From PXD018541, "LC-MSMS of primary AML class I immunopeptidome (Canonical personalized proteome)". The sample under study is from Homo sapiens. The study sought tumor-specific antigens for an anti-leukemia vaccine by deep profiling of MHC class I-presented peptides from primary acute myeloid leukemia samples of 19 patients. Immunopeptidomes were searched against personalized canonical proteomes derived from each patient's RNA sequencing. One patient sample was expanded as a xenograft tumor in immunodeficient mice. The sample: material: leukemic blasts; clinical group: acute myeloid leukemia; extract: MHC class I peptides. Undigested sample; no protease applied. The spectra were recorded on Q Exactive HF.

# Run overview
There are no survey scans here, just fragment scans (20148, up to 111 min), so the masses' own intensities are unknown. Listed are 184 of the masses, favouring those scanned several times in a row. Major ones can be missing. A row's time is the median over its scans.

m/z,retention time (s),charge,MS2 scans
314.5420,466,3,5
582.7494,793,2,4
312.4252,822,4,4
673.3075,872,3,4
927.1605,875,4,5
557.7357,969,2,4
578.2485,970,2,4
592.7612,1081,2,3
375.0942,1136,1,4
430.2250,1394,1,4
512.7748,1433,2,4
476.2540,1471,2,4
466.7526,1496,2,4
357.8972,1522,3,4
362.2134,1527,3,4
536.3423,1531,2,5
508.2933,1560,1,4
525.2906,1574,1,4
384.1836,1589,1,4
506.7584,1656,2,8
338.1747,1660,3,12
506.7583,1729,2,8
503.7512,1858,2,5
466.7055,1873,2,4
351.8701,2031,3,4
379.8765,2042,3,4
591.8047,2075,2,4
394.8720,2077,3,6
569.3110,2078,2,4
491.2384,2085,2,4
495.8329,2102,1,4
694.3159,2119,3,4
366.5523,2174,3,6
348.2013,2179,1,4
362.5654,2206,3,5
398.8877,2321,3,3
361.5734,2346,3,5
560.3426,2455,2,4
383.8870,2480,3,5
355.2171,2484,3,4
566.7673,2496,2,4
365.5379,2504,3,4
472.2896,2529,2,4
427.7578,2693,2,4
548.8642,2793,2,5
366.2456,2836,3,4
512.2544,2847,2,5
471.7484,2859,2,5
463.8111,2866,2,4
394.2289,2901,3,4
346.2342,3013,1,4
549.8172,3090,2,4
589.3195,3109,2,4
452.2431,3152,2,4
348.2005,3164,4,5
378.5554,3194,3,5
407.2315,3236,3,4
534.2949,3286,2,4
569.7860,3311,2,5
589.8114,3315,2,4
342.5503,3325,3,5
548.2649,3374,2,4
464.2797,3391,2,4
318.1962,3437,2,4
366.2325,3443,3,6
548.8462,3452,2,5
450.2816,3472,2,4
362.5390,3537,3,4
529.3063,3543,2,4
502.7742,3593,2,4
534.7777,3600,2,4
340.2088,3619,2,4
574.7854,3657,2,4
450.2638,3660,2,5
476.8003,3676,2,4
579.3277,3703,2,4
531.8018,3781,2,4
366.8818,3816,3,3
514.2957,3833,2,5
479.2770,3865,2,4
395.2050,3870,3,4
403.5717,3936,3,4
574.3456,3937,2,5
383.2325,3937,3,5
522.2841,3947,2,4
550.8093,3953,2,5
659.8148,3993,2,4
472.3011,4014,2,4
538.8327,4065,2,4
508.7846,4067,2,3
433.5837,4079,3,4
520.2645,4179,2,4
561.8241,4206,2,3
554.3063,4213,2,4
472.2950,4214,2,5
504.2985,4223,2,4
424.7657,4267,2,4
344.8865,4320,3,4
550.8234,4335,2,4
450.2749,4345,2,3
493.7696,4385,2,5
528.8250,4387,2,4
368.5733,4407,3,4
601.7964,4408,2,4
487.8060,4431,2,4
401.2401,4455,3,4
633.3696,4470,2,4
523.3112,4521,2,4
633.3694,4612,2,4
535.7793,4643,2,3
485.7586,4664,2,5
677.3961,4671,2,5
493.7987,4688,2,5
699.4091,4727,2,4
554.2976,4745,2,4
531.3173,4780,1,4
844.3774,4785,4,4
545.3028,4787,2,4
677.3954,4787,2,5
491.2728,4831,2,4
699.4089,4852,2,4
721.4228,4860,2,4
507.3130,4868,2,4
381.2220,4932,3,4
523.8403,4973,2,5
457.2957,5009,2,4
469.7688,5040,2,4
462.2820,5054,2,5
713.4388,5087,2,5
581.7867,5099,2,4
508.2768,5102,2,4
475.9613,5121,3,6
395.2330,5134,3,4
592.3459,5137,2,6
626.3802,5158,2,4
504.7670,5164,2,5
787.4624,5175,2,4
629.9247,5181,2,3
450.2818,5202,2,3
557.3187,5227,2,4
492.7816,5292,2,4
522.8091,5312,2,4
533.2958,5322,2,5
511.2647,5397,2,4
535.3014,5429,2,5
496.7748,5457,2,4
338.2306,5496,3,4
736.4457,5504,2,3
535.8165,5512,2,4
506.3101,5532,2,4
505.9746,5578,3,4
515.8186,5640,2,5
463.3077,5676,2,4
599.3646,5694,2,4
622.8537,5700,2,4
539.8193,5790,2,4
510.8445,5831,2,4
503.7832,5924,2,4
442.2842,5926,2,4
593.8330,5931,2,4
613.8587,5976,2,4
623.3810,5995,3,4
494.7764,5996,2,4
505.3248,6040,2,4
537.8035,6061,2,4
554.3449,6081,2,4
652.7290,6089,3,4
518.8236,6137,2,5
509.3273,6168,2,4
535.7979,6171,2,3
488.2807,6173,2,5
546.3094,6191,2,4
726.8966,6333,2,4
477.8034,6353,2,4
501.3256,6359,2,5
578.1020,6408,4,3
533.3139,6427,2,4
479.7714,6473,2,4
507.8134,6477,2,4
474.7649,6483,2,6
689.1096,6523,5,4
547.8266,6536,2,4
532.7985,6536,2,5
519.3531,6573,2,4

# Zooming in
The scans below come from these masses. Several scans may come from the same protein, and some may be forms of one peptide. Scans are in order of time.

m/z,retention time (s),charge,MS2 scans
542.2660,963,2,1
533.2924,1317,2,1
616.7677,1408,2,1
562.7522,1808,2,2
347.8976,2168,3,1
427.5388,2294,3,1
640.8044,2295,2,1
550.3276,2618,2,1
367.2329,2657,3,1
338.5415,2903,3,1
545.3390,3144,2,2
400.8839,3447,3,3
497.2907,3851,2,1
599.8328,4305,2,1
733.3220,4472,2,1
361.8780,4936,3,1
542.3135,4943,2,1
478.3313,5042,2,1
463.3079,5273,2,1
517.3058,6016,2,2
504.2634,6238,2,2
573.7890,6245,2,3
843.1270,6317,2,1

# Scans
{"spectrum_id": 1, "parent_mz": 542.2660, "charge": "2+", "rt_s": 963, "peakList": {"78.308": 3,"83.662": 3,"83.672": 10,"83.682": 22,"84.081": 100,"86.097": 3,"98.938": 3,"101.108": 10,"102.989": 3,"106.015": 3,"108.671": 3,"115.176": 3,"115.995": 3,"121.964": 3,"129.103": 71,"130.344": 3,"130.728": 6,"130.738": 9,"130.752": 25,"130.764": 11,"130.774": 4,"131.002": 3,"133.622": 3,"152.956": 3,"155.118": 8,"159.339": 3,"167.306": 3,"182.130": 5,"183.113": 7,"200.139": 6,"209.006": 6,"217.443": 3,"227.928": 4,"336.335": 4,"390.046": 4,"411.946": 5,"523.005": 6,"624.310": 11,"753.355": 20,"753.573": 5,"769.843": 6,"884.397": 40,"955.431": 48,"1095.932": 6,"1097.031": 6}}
Shortlist:
1. KAMESQRAY: very strong, 99%
From: Speckle-type POZ protein-like (SPOPL, Q6IQ16) (or a close relative)
Labelled peaks: K-NH3 immonium 84.081, a1 101.108, b2-H2O 182.130, b2-NH3 183.113, b2 200.139, y5 624.310, y6 753.355, y7 884.397, y8 955.431

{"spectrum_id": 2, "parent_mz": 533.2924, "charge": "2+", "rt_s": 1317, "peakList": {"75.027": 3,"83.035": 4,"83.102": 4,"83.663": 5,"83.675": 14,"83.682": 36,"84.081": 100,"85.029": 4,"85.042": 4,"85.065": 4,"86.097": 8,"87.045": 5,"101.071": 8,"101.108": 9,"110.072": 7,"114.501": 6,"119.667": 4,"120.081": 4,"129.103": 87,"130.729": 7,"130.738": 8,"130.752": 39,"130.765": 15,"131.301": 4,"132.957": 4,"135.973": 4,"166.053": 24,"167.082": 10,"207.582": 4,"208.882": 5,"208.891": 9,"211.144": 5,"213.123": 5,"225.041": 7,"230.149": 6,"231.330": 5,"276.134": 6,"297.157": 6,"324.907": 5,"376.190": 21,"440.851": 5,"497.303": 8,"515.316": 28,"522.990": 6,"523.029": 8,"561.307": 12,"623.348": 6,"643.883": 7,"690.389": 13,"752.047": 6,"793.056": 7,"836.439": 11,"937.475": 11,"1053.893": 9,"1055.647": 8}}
Shortlist:
1. KTFQGKPIM(ox): very strong, 99%
From: La-related protein 4 (LARP4, Q71RC2)
Labelled peaks: K-NH3 immonium 84.081, L/I immonium 86.097, Q immonium 101.071, a1 101.108, F immonium 120.081, y1 166.053, b2-NH3 213.123, b2 230.149, y3 376.190, y5 561.307, b6 690.389, y7 836.439, y8 937.475

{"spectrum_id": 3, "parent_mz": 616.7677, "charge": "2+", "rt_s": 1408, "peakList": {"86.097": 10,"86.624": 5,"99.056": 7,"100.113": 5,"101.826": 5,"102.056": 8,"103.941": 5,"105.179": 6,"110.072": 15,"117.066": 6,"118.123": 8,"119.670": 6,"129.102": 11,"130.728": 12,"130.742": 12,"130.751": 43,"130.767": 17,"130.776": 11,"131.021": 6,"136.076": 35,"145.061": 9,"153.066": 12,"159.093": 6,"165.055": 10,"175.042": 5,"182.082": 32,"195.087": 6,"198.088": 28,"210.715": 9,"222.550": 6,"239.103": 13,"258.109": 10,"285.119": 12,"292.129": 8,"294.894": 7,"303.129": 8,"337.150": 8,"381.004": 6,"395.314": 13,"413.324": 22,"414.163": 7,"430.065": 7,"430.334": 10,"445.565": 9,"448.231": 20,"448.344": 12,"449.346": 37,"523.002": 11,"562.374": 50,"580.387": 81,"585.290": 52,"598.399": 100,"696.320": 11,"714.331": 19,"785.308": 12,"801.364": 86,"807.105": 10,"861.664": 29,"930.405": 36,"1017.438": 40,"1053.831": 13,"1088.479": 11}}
Shortlist:
1. GSASESEHRSW: very strong, 99%
From: Nuclear receptor-interacting protein 1 (NRIP1, P48552)
Labelled peaks: E immonium 102.056, H immonium 110.072, a2 117.066, b2 145.061, W immonium 159.093, b3-H2O 198.088, b4-H2O 285.119, y2 292.129, b4 303.129, b5-H2O 414.163, y3 448.231, y4 585.290, y5-H2O 696.320, y5 714.331, b8 785.308, y6 801.364, y7 930.405, y8 1017.438, y9 1088.479

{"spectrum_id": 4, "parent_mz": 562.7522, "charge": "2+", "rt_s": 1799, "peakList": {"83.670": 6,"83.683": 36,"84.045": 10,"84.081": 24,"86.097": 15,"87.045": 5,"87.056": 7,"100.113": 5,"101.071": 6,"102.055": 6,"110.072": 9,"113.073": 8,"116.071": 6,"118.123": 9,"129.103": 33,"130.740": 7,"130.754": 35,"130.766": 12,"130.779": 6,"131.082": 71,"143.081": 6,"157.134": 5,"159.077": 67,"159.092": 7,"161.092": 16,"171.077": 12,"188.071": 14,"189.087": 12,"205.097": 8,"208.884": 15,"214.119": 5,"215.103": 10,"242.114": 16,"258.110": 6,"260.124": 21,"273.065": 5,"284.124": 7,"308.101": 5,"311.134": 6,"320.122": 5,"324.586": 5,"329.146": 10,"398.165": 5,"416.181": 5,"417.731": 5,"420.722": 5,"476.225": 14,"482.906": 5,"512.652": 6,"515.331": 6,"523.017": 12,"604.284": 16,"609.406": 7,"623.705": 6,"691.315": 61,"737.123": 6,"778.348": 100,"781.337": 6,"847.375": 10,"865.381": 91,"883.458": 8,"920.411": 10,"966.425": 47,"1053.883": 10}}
Shortlist:
1. SATSSSQRDW: very strong, 99%
From: E3 ubiquitin-protein ligase UHRF1 (UHRF1, Q96T88)
Labelled peaks: Q-NH3 immonium 84.045, Q immonium 101.071, a2 131.082, b2 159.077, W immonium 159.092, int. TS-CO 161.092, int. TS-H2O 171.077, int. TS 189.087, y1 205.097, b3-H2O 242.114, b3 260.124, y2 320.122, b4-H2O 329.146, b5-H2O 416.181, y3 476.225, y4 604.284, y5 691.315, y6 778.348, y7-H2O 847.375, y7 865.381, b9 920.411, y8 966.425

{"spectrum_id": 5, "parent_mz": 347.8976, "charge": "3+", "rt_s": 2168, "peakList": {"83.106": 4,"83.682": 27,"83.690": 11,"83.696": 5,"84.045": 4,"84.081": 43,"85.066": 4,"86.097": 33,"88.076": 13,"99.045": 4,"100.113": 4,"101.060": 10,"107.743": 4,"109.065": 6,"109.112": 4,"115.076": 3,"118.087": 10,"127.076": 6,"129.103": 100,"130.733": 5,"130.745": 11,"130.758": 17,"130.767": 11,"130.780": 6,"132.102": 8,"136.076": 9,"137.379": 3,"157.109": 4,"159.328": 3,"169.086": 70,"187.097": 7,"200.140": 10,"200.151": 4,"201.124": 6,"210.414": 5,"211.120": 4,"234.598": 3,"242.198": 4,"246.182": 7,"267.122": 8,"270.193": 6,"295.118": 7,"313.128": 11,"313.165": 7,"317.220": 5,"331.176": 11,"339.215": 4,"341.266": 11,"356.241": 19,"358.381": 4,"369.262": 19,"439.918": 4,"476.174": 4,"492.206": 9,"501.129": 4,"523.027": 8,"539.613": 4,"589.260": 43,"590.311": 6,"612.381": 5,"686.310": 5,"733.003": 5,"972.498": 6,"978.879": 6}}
Shortlist:
1. RLVKDIAKV: strong, 85%
2. something unlisted: very weak, 15%
From: Actin-related protein T3 (ACTRT3, Q9BYD9)
Labelled peaks: K-NH3 immonium 84.081, L/I immonium 86.097, y1 118.087, a2 242.198, y2 246.182, b2 270.193, y3 317.220, a3 341.266, b3 369.262, b5 612.381

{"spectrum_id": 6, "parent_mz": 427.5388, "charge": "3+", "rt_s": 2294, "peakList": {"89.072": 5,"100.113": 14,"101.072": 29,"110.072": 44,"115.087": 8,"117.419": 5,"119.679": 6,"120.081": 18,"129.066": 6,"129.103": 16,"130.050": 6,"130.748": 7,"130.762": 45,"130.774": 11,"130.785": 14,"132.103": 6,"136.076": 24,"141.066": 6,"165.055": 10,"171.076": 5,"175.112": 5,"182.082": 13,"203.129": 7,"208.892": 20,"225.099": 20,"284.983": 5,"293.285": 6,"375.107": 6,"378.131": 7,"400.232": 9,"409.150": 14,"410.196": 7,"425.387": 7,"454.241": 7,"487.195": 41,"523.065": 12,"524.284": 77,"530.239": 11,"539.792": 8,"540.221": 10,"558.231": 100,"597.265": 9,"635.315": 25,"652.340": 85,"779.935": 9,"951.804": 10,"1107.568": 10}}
Shortlist:
1. HSFDAAQSRVY: very strong, 99%
From: Regulator of G-protein signaling 18 (RGS18, Q9NS28)
Labelled peaks: Q immonium 101.072, H immonium 110.072, F immonium 120.081, Y immonium 136.076, y1 182.082, b2 225.099, b4 487.195, y4 524.284, a5 530.239, b5-H2O 540.221, b5 558.231, y5-NH3 635.315, y5 652.340

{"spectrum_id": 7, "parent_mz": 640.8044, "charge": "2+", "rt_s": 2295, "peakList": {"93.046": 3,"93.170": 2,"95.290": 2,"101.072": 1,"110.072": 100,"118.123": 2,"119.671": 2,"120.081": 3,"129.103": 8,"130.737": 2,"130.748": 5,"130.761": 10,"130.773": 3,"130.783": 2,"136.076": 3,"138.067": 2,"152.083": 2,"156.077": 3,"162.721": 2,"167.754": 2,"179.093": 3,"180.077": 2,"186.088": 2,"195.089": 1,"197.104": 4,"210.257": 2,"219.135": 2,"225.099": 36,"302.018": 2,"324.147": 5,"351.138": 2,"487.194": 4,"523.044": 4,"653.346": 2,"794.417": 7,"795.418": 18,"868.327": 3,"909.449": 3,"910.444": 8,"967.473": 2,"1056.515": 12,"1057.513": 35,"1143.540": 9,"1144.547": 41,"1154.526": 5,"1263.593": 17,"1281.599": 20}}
Shortlist:
1. HSFDAAQSRVY: strong, 90%
From: Regulator of G-protein signaling 18 (RGS18, Q9NS28)
Labelled peaks: Q immonium 101.072, H immonium 110.072, F immonium 120.081, Y immonium 136.076, a2 197.104, b2 225.099, b4 487.194, y7 794.417, y8 909.449, y9 1056.515, y10 1143.540

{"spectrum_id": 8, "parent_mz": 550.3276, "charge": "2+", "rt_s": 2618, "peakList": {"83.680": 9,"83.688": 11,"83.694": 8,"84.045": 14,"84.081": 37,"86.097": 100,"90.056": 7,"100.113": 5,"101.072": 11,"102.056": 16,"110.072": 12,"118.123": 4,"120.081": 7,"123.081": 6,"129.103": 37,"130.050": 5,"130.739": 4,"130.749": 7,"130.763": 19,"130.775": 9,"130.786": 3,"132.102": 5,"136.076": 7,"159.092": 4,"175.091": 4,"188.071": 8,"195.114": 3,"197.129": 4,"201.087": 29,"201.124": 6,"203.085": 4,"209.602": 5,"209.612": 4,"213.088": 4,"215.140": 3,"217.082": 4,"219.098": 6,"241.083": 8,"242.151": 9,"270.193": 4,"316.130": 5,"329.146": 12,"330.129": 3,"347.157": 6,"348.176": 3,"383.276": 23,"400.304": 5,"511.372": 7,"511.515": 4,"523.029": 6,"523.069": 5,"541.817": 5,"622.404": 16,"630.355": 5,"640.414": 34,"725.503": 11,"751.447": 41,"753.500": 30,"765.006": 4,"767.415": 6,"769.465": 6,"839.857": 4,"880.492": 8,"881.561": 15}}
Shortlist:
1. RLLKEIQEA: very strong, 99%
From: Rho guanine nucleotide exchange factor 12 (ARHGEF12, Q9NZN5)
Labelled peaks: E-H2O immonium 84.045, K-NH3 immonium 84.081, L/I immonium 86.097, y1 90.056, Q immonium 101.072, E immonium 102.056, y2-H2O 201.087, y2 219.098, int. IQ 242.151, b2 270.193, y3-H2O 329.146, y3-NH3 330.129, y3 347.157, b3 383.276, b4 511.372, precursor-NH3++ 541.817, b5-H2O 622.404, b5 640.414, a6 725.503, b6 753.500, b7 881.561

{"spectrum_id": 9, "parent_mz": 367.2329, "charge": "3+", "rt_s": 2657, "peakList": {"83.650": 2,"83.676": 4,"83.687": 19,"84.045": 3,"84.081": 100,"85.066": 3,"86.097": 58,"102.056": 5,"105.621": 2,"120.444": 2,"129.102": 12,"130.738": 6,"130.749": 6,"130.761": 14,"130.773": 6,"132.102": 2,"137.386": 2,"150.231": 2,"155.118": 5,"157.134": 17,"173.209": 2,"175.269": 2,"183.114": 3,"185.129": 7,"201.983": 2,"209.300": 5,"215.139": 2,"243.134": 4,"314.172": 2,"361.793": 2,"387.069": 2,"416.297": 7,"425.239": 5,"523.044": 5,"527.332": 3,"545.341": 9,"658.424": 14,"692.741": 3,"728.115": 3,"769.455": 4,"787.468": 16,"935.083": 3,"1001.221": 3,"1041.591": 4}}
Shortlist:
1. KALELERKL: very strong, 99%
From: Apolipoprotein L6 (APOL6, Q9BWW8)
Labelled peaks: E-H2O immonium 84.045, K-NH3 immonium 84.081, L/I immonium 86.097, E immonium 102.056, y1 132.102, b2-NH3 183.114, int. ALE 314.172, y3 416.297, b4-NH3 425.239, y4-H2O 527.332, y4 545.341, y5 658.424, y6-H2O 769.455, y6 787.468

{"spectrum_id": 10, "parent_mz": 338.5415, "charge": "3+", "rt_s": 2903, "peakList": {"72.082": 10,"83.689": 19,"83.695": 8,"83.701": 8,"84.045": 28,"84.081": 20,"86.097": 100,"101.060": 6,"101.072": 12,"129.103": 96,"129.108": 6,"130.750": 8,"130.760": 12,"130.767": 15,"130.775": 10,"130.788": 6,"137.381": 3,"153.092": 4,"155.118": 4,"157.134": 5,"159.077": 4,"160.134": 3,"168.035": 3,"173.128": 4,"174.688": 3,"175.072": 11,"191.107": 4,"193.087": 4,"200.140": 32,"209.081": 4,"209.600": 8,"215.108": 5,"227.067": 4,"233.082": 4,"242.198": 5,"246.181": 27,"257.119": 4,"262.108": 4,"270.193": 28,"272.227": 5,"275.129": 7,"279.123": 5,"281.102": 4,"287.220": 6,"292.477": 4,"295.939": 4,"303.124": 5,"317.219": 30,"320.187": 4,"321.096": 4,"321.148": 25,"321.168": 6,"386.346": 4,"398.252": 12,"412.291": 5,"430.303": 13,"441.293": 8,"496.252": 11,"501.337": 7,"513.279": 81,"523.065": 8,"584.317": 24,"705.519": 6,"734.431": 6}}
Shortlist:
1. RLQDAIAKV: very strong, 99%
From: Cytospin-A (SPECC1L, Q69YQ0)
Labelled peaks: V immonium 72.082, Q-NH3 immonium 84.045, K-NH3 immonium 84.081, L/I immonium 86.097, Q immonium 101.072, int. AK 200.140, a2 242.198, y2 246.181, b2 270.193, y3 317.219, b3 398.252, y4-H2O 412.291, y4 430.303, b4-NH3 496.252, y5 501.337, b4 513.279, b5 584.317

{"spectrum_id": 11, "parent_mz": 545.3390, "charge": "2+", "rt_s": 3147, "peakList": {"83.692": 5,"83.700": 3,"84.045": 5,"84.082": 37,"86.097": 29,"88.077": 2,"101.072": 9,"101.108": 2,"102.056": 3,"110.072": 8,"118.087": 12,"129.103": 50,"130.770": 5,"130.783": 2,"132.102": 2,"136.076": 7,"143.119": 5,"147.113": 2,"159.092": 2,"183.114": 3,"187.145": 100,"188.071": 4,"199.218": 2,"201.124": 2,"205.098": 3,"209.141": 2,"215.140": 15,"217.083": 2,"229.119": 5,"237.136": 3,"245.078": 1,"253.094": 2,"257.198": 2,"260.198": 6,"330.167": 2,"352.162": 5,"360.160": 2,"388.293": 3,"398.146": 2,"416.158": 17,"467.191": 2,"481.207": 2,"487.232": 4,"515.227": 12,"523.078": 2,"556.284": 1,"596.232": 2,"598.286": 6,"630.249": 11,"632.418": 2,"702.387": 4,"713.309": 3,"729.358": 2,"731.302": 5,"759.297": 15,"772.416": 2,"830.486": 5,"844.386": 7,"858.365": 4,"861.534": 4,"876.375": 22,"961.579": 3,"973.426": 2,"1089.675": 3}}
Shortlist: unknown

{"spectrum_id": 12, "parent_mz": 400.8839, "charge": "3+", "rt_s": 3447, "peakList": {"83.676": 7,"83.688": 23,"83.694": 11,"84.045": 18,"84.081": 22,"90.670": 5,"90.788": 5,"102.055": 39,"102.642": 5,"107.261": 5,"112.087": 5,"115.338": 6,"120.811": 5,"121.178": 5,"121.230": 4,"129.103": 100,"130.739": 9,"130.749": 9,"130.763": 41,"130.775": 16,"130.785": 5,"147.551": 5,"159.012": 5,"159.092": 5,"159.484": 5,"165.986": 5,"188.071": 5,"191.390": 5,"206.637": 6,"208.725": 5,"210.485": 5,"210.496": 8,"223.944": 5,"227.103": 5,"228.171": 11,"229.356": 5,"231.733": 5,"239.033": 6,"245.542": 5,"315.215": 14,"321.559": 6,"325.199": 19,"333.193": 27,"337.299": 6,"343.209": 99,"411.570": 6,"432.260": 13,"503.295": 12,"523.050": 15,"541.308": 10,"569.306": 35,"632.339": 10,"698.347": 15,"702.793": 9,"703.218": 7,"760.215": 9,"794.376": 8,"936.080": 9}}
Shortlist:
1. RVSPEEAVKW: very strong, 99%
From: Regulator of G-protein signaling 18 (RGS18, Q9NS28)
Labelled peaks: E-H2O immonium 84.045, K-NH3 immonium 84.081, E immonium 102.055, R-NH3 immonium 112.087, W immonium 159.092, a3 315.215, b3-H2O 325.199, y2 333.193, b3 343.209, y3 432.260, y4 503.295, a5 541.308, b5 569.306, y5 632.339, b6 698.347

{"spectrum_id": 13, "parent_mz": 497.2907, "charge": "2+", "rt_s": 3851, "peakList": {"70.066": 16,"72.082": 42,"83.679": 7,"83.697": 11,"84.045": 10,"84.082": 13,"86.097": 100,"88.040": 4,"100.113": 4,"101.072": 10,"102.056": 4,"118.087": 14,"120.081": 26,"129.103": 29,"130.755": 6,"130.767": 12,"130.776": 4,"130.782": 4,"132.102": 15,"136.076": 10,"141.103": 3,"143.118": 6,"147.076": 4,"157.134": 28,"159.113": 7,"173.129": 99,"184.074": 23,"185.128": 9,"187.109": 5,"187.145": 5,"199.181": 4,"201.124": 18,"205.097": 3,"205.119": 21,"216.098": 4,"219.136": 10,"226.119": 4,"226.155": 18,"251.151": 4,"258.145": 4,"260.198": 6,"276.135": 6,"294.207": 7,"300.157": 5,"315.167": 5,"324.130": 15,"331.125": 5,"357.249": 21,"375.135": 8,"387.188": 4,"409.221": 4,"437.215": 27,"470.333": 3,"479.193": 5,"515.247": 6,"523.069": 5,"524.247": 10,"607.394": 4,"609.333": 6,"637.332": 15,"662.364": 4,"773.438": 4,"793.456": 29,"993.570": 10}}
Shortlist:
1. SLGEHLPKI: very strong, 99%
From: Lymphocyte cytosolic protein 2 (LCP2, Q13094)
Labelled peaks: P immonium 70.066, E-H2O immonium 84.045, K-NH3 immonium 84.082, L/I immonium 86.097, E immonium 102.056, y1 132.102, a2 173.129, b2 201.124, int. PK 226.155, int. HL 251.151, b3 258.145, y2 260.198, int. LGE 300.157, int. GEH 324.130, y3 357.249, b4 387.188, int. LGEH 437.215, y4 470.333, b5 524.247, y5 607.394, a6 609.333, b6 637.332, y7 793.456, precursor 993.570

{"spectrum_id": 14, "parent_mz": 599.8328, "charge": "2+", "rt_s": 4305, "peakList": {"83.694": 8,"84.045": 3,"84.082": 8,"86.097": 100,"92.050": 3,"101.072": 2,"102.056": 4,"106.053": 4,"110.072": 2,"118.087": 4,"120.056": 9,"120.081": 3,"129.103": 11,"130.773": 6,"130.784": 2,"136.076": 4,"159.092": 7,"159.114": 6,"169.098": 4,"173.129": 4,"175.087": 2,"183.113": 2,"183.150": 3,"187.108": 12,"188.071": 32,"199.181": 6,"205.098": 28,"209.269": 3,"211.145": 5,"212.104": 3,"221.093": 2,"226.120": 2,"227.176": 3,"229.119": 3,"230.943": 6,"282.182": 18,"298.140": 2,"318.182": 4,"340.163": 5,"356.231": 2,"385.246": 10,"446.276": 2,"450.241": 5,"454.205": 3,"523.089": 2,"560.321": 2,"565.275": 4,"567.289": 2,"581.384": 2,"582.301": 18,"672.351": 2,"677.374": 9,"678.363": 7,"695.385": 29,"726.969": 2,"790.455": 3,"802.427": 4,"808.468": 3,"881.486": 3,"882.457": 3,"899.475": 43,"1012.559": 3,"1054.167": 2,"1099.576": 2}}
Shortlist:
1. VSLPNQNKIW: very strong, 99%
From: (Lyso)-N-acylphosphatidylethanolamine lipase (ABHD4, Q8TB40)
Labelled peaks: Q-NH3 immonium 84.045, K-NH3 immonium 84.082, L/I immonium 86.097, Q immonium 101.072, W immonium 159.092, a2 159.114, b2-H2O 169.098, int. LP-CO 183.150, b2 187.108, y1 205.098, int. LP 211.145, int. PN 212.104, b3-H2O 282.182, y2 318.182, int. PNQ 340.163, int. NKI 356.231, y3 446.276, y7++ 450.241, int. PNQN 454.205, y4 560.321, int. PNQNK 582.301, int. PNQNKI 695.385, y6 802.427, b8 881.486, y7-NH3 882.457, y7 899.475, y8 1012.559

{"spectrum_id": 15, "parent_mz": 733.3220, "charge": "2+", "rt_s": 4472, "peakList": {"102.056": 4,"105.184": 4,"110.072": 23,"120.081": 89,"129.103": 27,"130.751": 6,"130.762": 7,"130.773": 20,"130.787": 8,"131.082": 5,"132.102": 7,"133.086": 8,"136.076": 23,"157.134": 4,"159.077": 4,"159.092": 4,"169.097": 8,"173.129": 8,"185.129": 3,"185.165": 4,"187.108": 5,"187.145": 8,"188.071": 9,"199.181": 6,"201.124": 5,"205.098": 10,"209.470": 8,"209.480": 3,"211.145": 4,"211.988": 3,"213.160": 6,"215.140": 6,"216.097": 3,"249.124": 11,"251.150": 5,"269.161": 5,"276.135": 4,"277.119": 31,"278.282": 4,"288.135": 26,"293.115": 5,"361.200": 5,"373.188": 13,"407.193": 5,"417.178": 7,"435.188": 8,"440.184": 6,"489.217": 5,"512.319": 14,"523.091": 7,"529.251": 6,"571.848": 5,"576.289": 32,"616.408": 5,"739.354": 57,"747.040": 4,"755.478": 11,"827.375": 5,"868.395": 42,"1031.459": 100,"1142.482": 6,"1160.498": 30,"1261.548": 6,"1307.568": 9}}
Shortlist:
1. GTFEYEYSQRW: very strong, 99%
From: Splicing factor, proline- and glutamine-rich (SFPQ, P23246)
Labelled peaks: E immonium 102.056, F immonium 120.081, a2 131.082, Y immonium 136.076, b2 159.077, W immonium 159.092, y1 205.098, int. SQ 216.097, int. TF 249.124, int. FE 277.119, b3-H2O 288.135, int. EY 293.115, y2 361.200, a4 407.193, b4-H2O 417.178, b4 435.188, int. FEY 440.184, y4 576.289, y5 739.354, y6 868.395, y7 1031.459, y8-H2O 1142.482, y8 1160.498, b10 1261.548, y9 1307.568

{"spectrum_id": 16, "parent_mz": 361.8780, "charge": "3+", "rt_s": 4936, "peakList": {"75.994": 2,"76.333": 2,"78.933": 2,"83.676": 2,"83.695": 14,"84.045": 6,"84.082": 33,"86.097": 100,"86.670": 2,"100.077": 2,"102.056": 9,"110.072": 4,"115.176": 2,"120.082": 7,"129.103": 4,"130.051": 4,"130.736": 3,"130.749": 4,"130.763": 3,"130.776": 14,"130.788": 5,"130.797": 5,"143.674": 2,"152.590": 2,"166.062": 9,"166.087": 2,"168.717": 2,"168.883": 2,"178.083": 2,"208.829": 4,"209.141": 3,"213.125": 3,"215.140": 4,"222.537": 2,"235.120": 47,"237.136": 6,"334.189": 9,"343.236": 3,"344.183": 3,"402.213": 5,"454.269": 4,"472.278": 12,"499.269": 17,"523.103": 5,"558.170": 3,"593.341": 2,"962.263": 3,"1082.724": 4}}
Shortlist:
1. KTLELPHVF: very strong, 99%
From: Origin recognition complex subunit 5 (ORC5, O43913)
Labelled peaks: E-H2O immonium 84.045, K-NH3 immonium 84.082, L/I immonium 86.097, E immonium 102.056, H immonium 110.072, F immonium 120.082, y1 166.087, int. HV-CO 209.141, b2-NH3 213.125, int. TL 215.140, int. PH 235.120, int. HV 237.136, int. PHV 334.189, b3 343.236, int. TLE 344.183, y3 402.213, b4-H2O 454.269, b4 472.278, y4 499.269

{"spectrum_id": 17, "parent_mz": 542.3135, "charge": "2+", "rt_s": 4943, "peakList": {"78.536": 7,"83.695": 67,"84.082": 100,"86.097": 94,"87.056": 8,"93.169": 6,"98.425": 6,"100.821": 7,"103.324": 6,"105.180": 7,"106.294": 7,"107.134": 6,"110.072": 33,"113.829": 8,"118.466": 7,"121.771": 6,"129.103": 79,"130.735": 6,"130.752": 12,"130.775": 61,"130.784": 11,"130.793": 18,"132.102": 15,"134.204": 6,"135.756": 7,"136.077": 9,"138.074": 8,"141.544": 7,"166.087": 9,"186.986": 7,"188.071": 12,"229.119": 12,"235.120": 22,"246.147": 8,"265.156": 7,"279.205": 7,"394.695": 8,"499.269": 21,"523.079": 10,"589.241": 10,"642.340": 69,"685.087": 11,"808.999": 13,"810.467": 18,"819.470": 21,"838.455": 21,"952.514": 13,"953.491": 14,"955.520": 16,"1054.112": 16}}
Shortlist:
1. KTLELPHVF: very strong, 98%
From: Origin recognition complex subunit 5 (ORC5, O43913)
Labelled peaks: K-NH3 immonium 84.082, L/I immonium 86.097, H immonium 110.072, y1 166.087, y2 265.156, y4 499.269, b7 819.470

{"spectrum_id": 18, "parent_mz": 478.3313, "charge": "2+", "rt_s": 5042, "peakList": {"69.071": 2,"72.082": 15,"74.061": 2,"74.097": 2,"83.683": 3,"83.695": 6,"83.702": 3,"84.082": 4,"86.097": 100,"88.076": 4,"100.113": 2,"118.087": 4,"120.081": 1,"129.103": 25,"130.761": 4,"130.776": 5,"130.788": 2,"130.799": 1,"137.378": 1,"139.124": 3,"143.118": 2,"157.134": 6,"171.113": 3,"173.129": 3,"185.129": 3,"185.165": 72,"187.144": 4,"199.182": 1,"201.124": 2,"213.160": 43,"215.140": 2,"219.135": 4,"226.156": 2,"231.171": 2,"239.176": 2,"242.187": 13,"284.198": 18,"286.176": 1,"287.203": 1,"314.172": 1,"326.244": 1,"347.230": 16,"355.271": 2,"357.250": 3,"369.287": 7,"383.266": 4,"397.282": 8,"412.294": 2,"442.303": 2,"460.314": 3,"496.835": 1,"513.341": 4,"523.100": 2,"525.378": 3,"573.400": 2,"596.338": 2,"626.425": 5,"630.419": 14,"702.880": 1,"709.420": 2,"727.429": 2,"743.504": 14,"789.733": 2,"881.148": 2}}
Shortlist:
1. IVIGIIKTV: very strong, 99%
From: Guanylate cyclase soluble subunit beta-1 (GUCY1B1, Q02153)
Labelled peaks: V immonium 72.082, T immonium 74.061, K-NH3 immonium 84.082, L/I immonium 86.097, y1 118.087, int. IG-CO 143.118, int. IG 171.113, a2 185.165, y2-H2O 201.124, b2 213.160, y2 219.135, int. IK 242.187, int. IGI 284.198, y5++ 287.203, b3 326.244, y3 347.230, a4 355.271, b4 383.266, int. IGII 397.282, int. GIIK 412.294, y4-H2O 442.303, y4 460.314, y5 573.400, y6 630.419, y7 743.504

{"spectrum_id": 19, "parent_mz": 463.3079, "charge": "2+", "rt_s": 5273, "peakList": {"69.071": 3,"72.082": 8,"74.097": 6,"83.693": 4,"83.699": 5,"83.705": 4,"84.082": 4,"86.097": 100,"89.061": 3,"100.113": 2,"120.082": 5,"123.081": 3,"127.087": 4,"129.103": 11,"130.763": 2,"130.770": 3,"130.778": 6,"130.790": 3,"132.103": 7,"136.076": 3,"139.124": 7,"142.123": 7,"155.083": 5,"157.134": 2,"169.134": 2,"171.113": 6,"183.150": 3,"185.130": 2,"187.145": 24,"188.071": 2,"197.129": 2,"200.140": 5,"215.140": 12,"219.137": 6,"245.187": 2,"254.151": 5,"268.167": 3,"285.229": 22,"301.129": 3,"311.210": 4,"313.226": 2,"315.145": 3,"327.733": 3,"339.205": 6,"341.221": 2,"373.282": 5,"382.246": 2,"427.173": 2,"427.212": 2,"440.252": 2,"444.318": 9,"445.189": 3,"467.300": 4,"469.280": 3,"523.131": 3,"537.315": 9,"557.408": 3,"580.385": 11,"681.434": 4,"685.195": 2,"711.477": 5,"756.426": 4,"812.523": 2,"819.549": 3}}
Shortlist:
1. ITGPIAKLI: very strong, 99%
From: Protein S100-A16 (S100A16, Q96FQ6)
Labelled peaks: K-NH3 immonium 84.082, L/I immonium 86.097, int. GP-CO 127.087, y1 132.103, int. GP 155.083, int. IA-CO 157.134, int. IA 185.130, a2 187.145, b2-H2O 197.129, int. AK 200.140, b2 215.140, y2 245.187, b3-H2O 254.151, int. GPI 268.167, int. IAK 313.226, y6++ 327.733, int. GPIA 339.205, b7++ 341.221, y3 373.282, y4 444.318, y5 557.408, b7 681.434, y7 711.477, y8 812.523

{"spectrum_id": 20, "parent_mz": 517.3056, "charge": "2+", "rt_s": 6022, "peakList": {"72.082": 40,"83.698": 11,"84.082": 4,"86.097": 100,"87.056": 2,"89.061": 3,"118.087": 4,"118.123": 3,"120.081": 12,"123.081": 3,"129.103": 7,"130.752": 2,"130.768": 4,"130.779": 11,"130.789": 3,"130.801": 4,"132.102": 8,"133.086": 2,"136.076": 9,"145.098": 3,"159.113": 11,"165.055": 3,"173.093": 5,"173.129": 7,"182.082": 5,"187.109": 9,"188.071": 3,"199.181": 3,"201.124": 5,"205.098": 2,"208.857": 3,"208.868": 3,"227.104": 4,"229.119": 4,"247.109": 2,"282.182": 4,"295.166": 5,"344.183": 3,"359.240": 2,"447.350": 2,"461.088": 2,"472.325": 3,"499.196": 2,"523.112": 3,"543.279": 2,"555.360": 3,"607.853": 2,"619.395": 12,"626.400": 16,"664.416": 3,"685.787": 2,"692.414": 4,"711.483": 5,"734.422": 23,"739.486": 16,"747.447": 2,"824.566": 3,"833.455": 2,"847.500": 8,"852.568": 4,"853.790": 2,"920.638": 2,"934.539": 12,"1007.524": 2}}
Shortlist:
1. VSLDFIRAI: very strong, 99%
From: Origin recognition complex subunit 5 (ORC5, O43913)
Labelled peaks: V immonium 72.082, L/I immonium 86.097, F immonium 120.081, y1 132.102, a2 159.113, int. SL-CO 173.129, b2 187.109, int. SL 201.124, int. LD 229.119, b3-H2O 282.182, y3 359.240, y4 472.325, y5 619.395, y6 734.422, y7 847.500, y8 934.539

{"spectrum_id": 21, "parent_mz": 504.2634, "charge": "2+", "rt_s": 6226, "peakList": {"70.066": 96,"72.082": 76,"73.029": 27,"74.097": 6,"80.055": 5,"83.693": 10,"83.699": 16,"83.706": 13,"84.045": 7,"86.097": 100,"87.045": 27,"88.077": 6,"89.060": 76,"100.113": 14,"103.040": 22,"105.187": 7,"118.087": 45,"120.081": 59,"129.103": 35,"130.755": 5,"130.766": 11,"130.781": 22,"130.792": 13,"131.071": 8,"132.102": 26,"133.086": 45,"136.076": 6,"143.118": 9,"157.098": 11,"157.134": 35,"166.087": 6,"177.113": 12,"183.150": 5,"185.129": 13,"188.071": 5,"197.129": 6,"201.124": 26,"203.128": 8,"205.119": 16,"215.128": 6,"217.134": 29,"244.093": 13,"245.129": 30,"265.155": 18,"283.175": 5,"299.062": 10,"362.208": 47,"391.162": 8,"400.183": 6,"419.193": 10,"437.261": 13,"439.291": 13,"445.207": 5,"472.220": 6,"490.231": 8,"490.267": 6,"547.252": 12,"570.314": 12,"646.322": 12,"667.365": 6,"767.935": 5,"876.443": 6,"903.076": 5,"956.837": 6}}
Shortlist:
1. GVQDFVPFV: very strong, 99%
From: Trafficking protein particle complex subunit 11 (TRAPPC11, Q7Z392)
Labelled peaks: P immonium 70.066, V immonium 72.082, Q-NH3 immonium 84.045, y1 118.087, F immonium 120.081, a2 129.103, b2 157.098, y2 265.155, y3 362.208, int. QDF 391.162, b4 400.183, int. VQDF 490.231, b5 547.252, b6 646.322

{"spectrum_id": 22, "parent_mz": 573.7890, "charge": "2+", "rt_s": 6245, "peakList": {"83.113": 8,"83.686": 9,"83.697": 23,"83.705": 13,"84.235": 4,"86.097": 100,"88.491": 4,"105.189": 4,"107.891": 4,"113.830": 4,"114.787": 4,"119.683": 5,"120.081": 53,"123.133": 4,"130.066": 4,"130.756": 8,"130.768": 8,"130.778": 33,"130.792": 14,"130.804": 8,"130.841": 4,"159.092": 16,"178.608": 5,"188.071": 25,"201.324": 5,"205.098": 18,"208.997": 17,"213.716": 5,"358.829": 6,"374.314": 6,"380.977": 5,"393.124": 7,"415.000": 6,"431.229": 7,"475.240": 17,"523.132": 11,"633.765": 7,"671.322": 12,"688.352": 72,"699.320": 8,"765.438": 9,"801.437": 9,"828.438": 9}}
Shortlist:
1. (pyro)-QSFLNVRNW: very strong, 99%
From: Ras-related protein Rab-27A (RAB27A, P51159) (or a close relative)
Labelled peaks: L/I immonium 86.097, F immonium 120.081, W immonium 159.092, y1 205.098, y3 475.240, y5-NH3 671.322, y5 688.352, y6 801.437, b7 828.438

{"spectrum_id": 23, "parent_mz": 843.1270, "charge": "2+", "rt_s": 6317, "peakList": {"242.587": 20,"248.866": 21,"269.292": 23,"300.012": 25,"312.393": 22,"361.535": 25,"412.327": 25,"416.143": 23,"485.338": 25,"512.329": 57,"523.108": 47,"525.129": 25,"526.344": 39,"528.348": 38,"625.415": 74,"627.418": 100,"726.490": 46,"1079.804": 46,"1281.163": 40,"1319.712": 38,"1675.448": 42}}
Shortlist: no confident match

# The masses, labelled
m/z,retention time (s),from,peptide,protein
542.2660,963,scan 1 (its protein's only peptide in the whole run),KAMESQRAY,SPOPL (or a close relative) (rests on one peptide)
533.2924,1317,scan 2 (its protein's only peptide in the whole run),KTFQGKPIM(ox),LARP4 (rests on one peptide)
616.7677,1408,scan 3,GSASESEHRSW,NRIP1
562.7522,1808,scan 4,SATSSSQRDW,UHRF1
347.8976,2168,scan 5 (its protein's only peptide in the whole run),RLVKDIAKV,ACTRT3 (rests on one peptide)
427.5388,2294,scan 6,HSFDAAQSRVY,RGS18
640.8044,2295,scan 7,HSFDAAQSRVY,RGS18
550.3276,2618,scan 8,RLLKEIQEA,ARHGEF12
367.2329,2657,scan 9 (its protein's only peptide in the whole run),KALELERKL,APOL6 (rests on one peptide)
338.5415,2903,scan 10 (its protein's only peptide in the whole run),RLQDAIAKV,SPECC1L (rests on one peptide)
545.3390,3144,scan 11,unlabelled,-
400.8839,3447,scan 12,RVSPEEAVKW,RGS18
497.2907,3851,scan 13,SLGEHLPKI,LCP2
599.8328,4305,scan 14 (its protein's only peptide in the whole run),VSLPNQNKIW,ABHD4 (rests on one peptide)
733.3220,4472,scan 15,GTFEYEYSQRW,SFPQ
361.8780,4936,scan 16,KTLELPHVF,ORC5
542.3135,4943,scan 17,KTLELPHVF,ORC5
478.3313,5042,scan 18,IVIGIIKTV,GUCY1B1
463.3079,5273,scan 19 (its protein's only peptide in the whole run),ITGPIAKLI,S100A16 (rests on one peptide)
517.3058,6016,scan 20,VSLDFIRAI,ORC5
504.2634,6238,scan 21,GVQDFVPFV,TRAPPC11
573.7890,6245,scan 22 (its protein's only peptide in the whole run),(pyro)-QSFLNVRNW,RAB27A (or a close relative) (rests on one peptide)
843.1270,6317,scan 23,unlabelled,-

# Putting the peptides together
- Scans 6, 7 and 12: 2 peptides of Regulator of G-protein signaling 18 (RGS18, Q9NS28). These scans cover residues 74-83 and 171-181 of its 235 residues.
- Scans 16, 17 and 20: 2 peptides of Origin recognition complex subunit 5 (ORC5, O43913). These scans cover residues 52-60 and 411-419 of its 435 residues.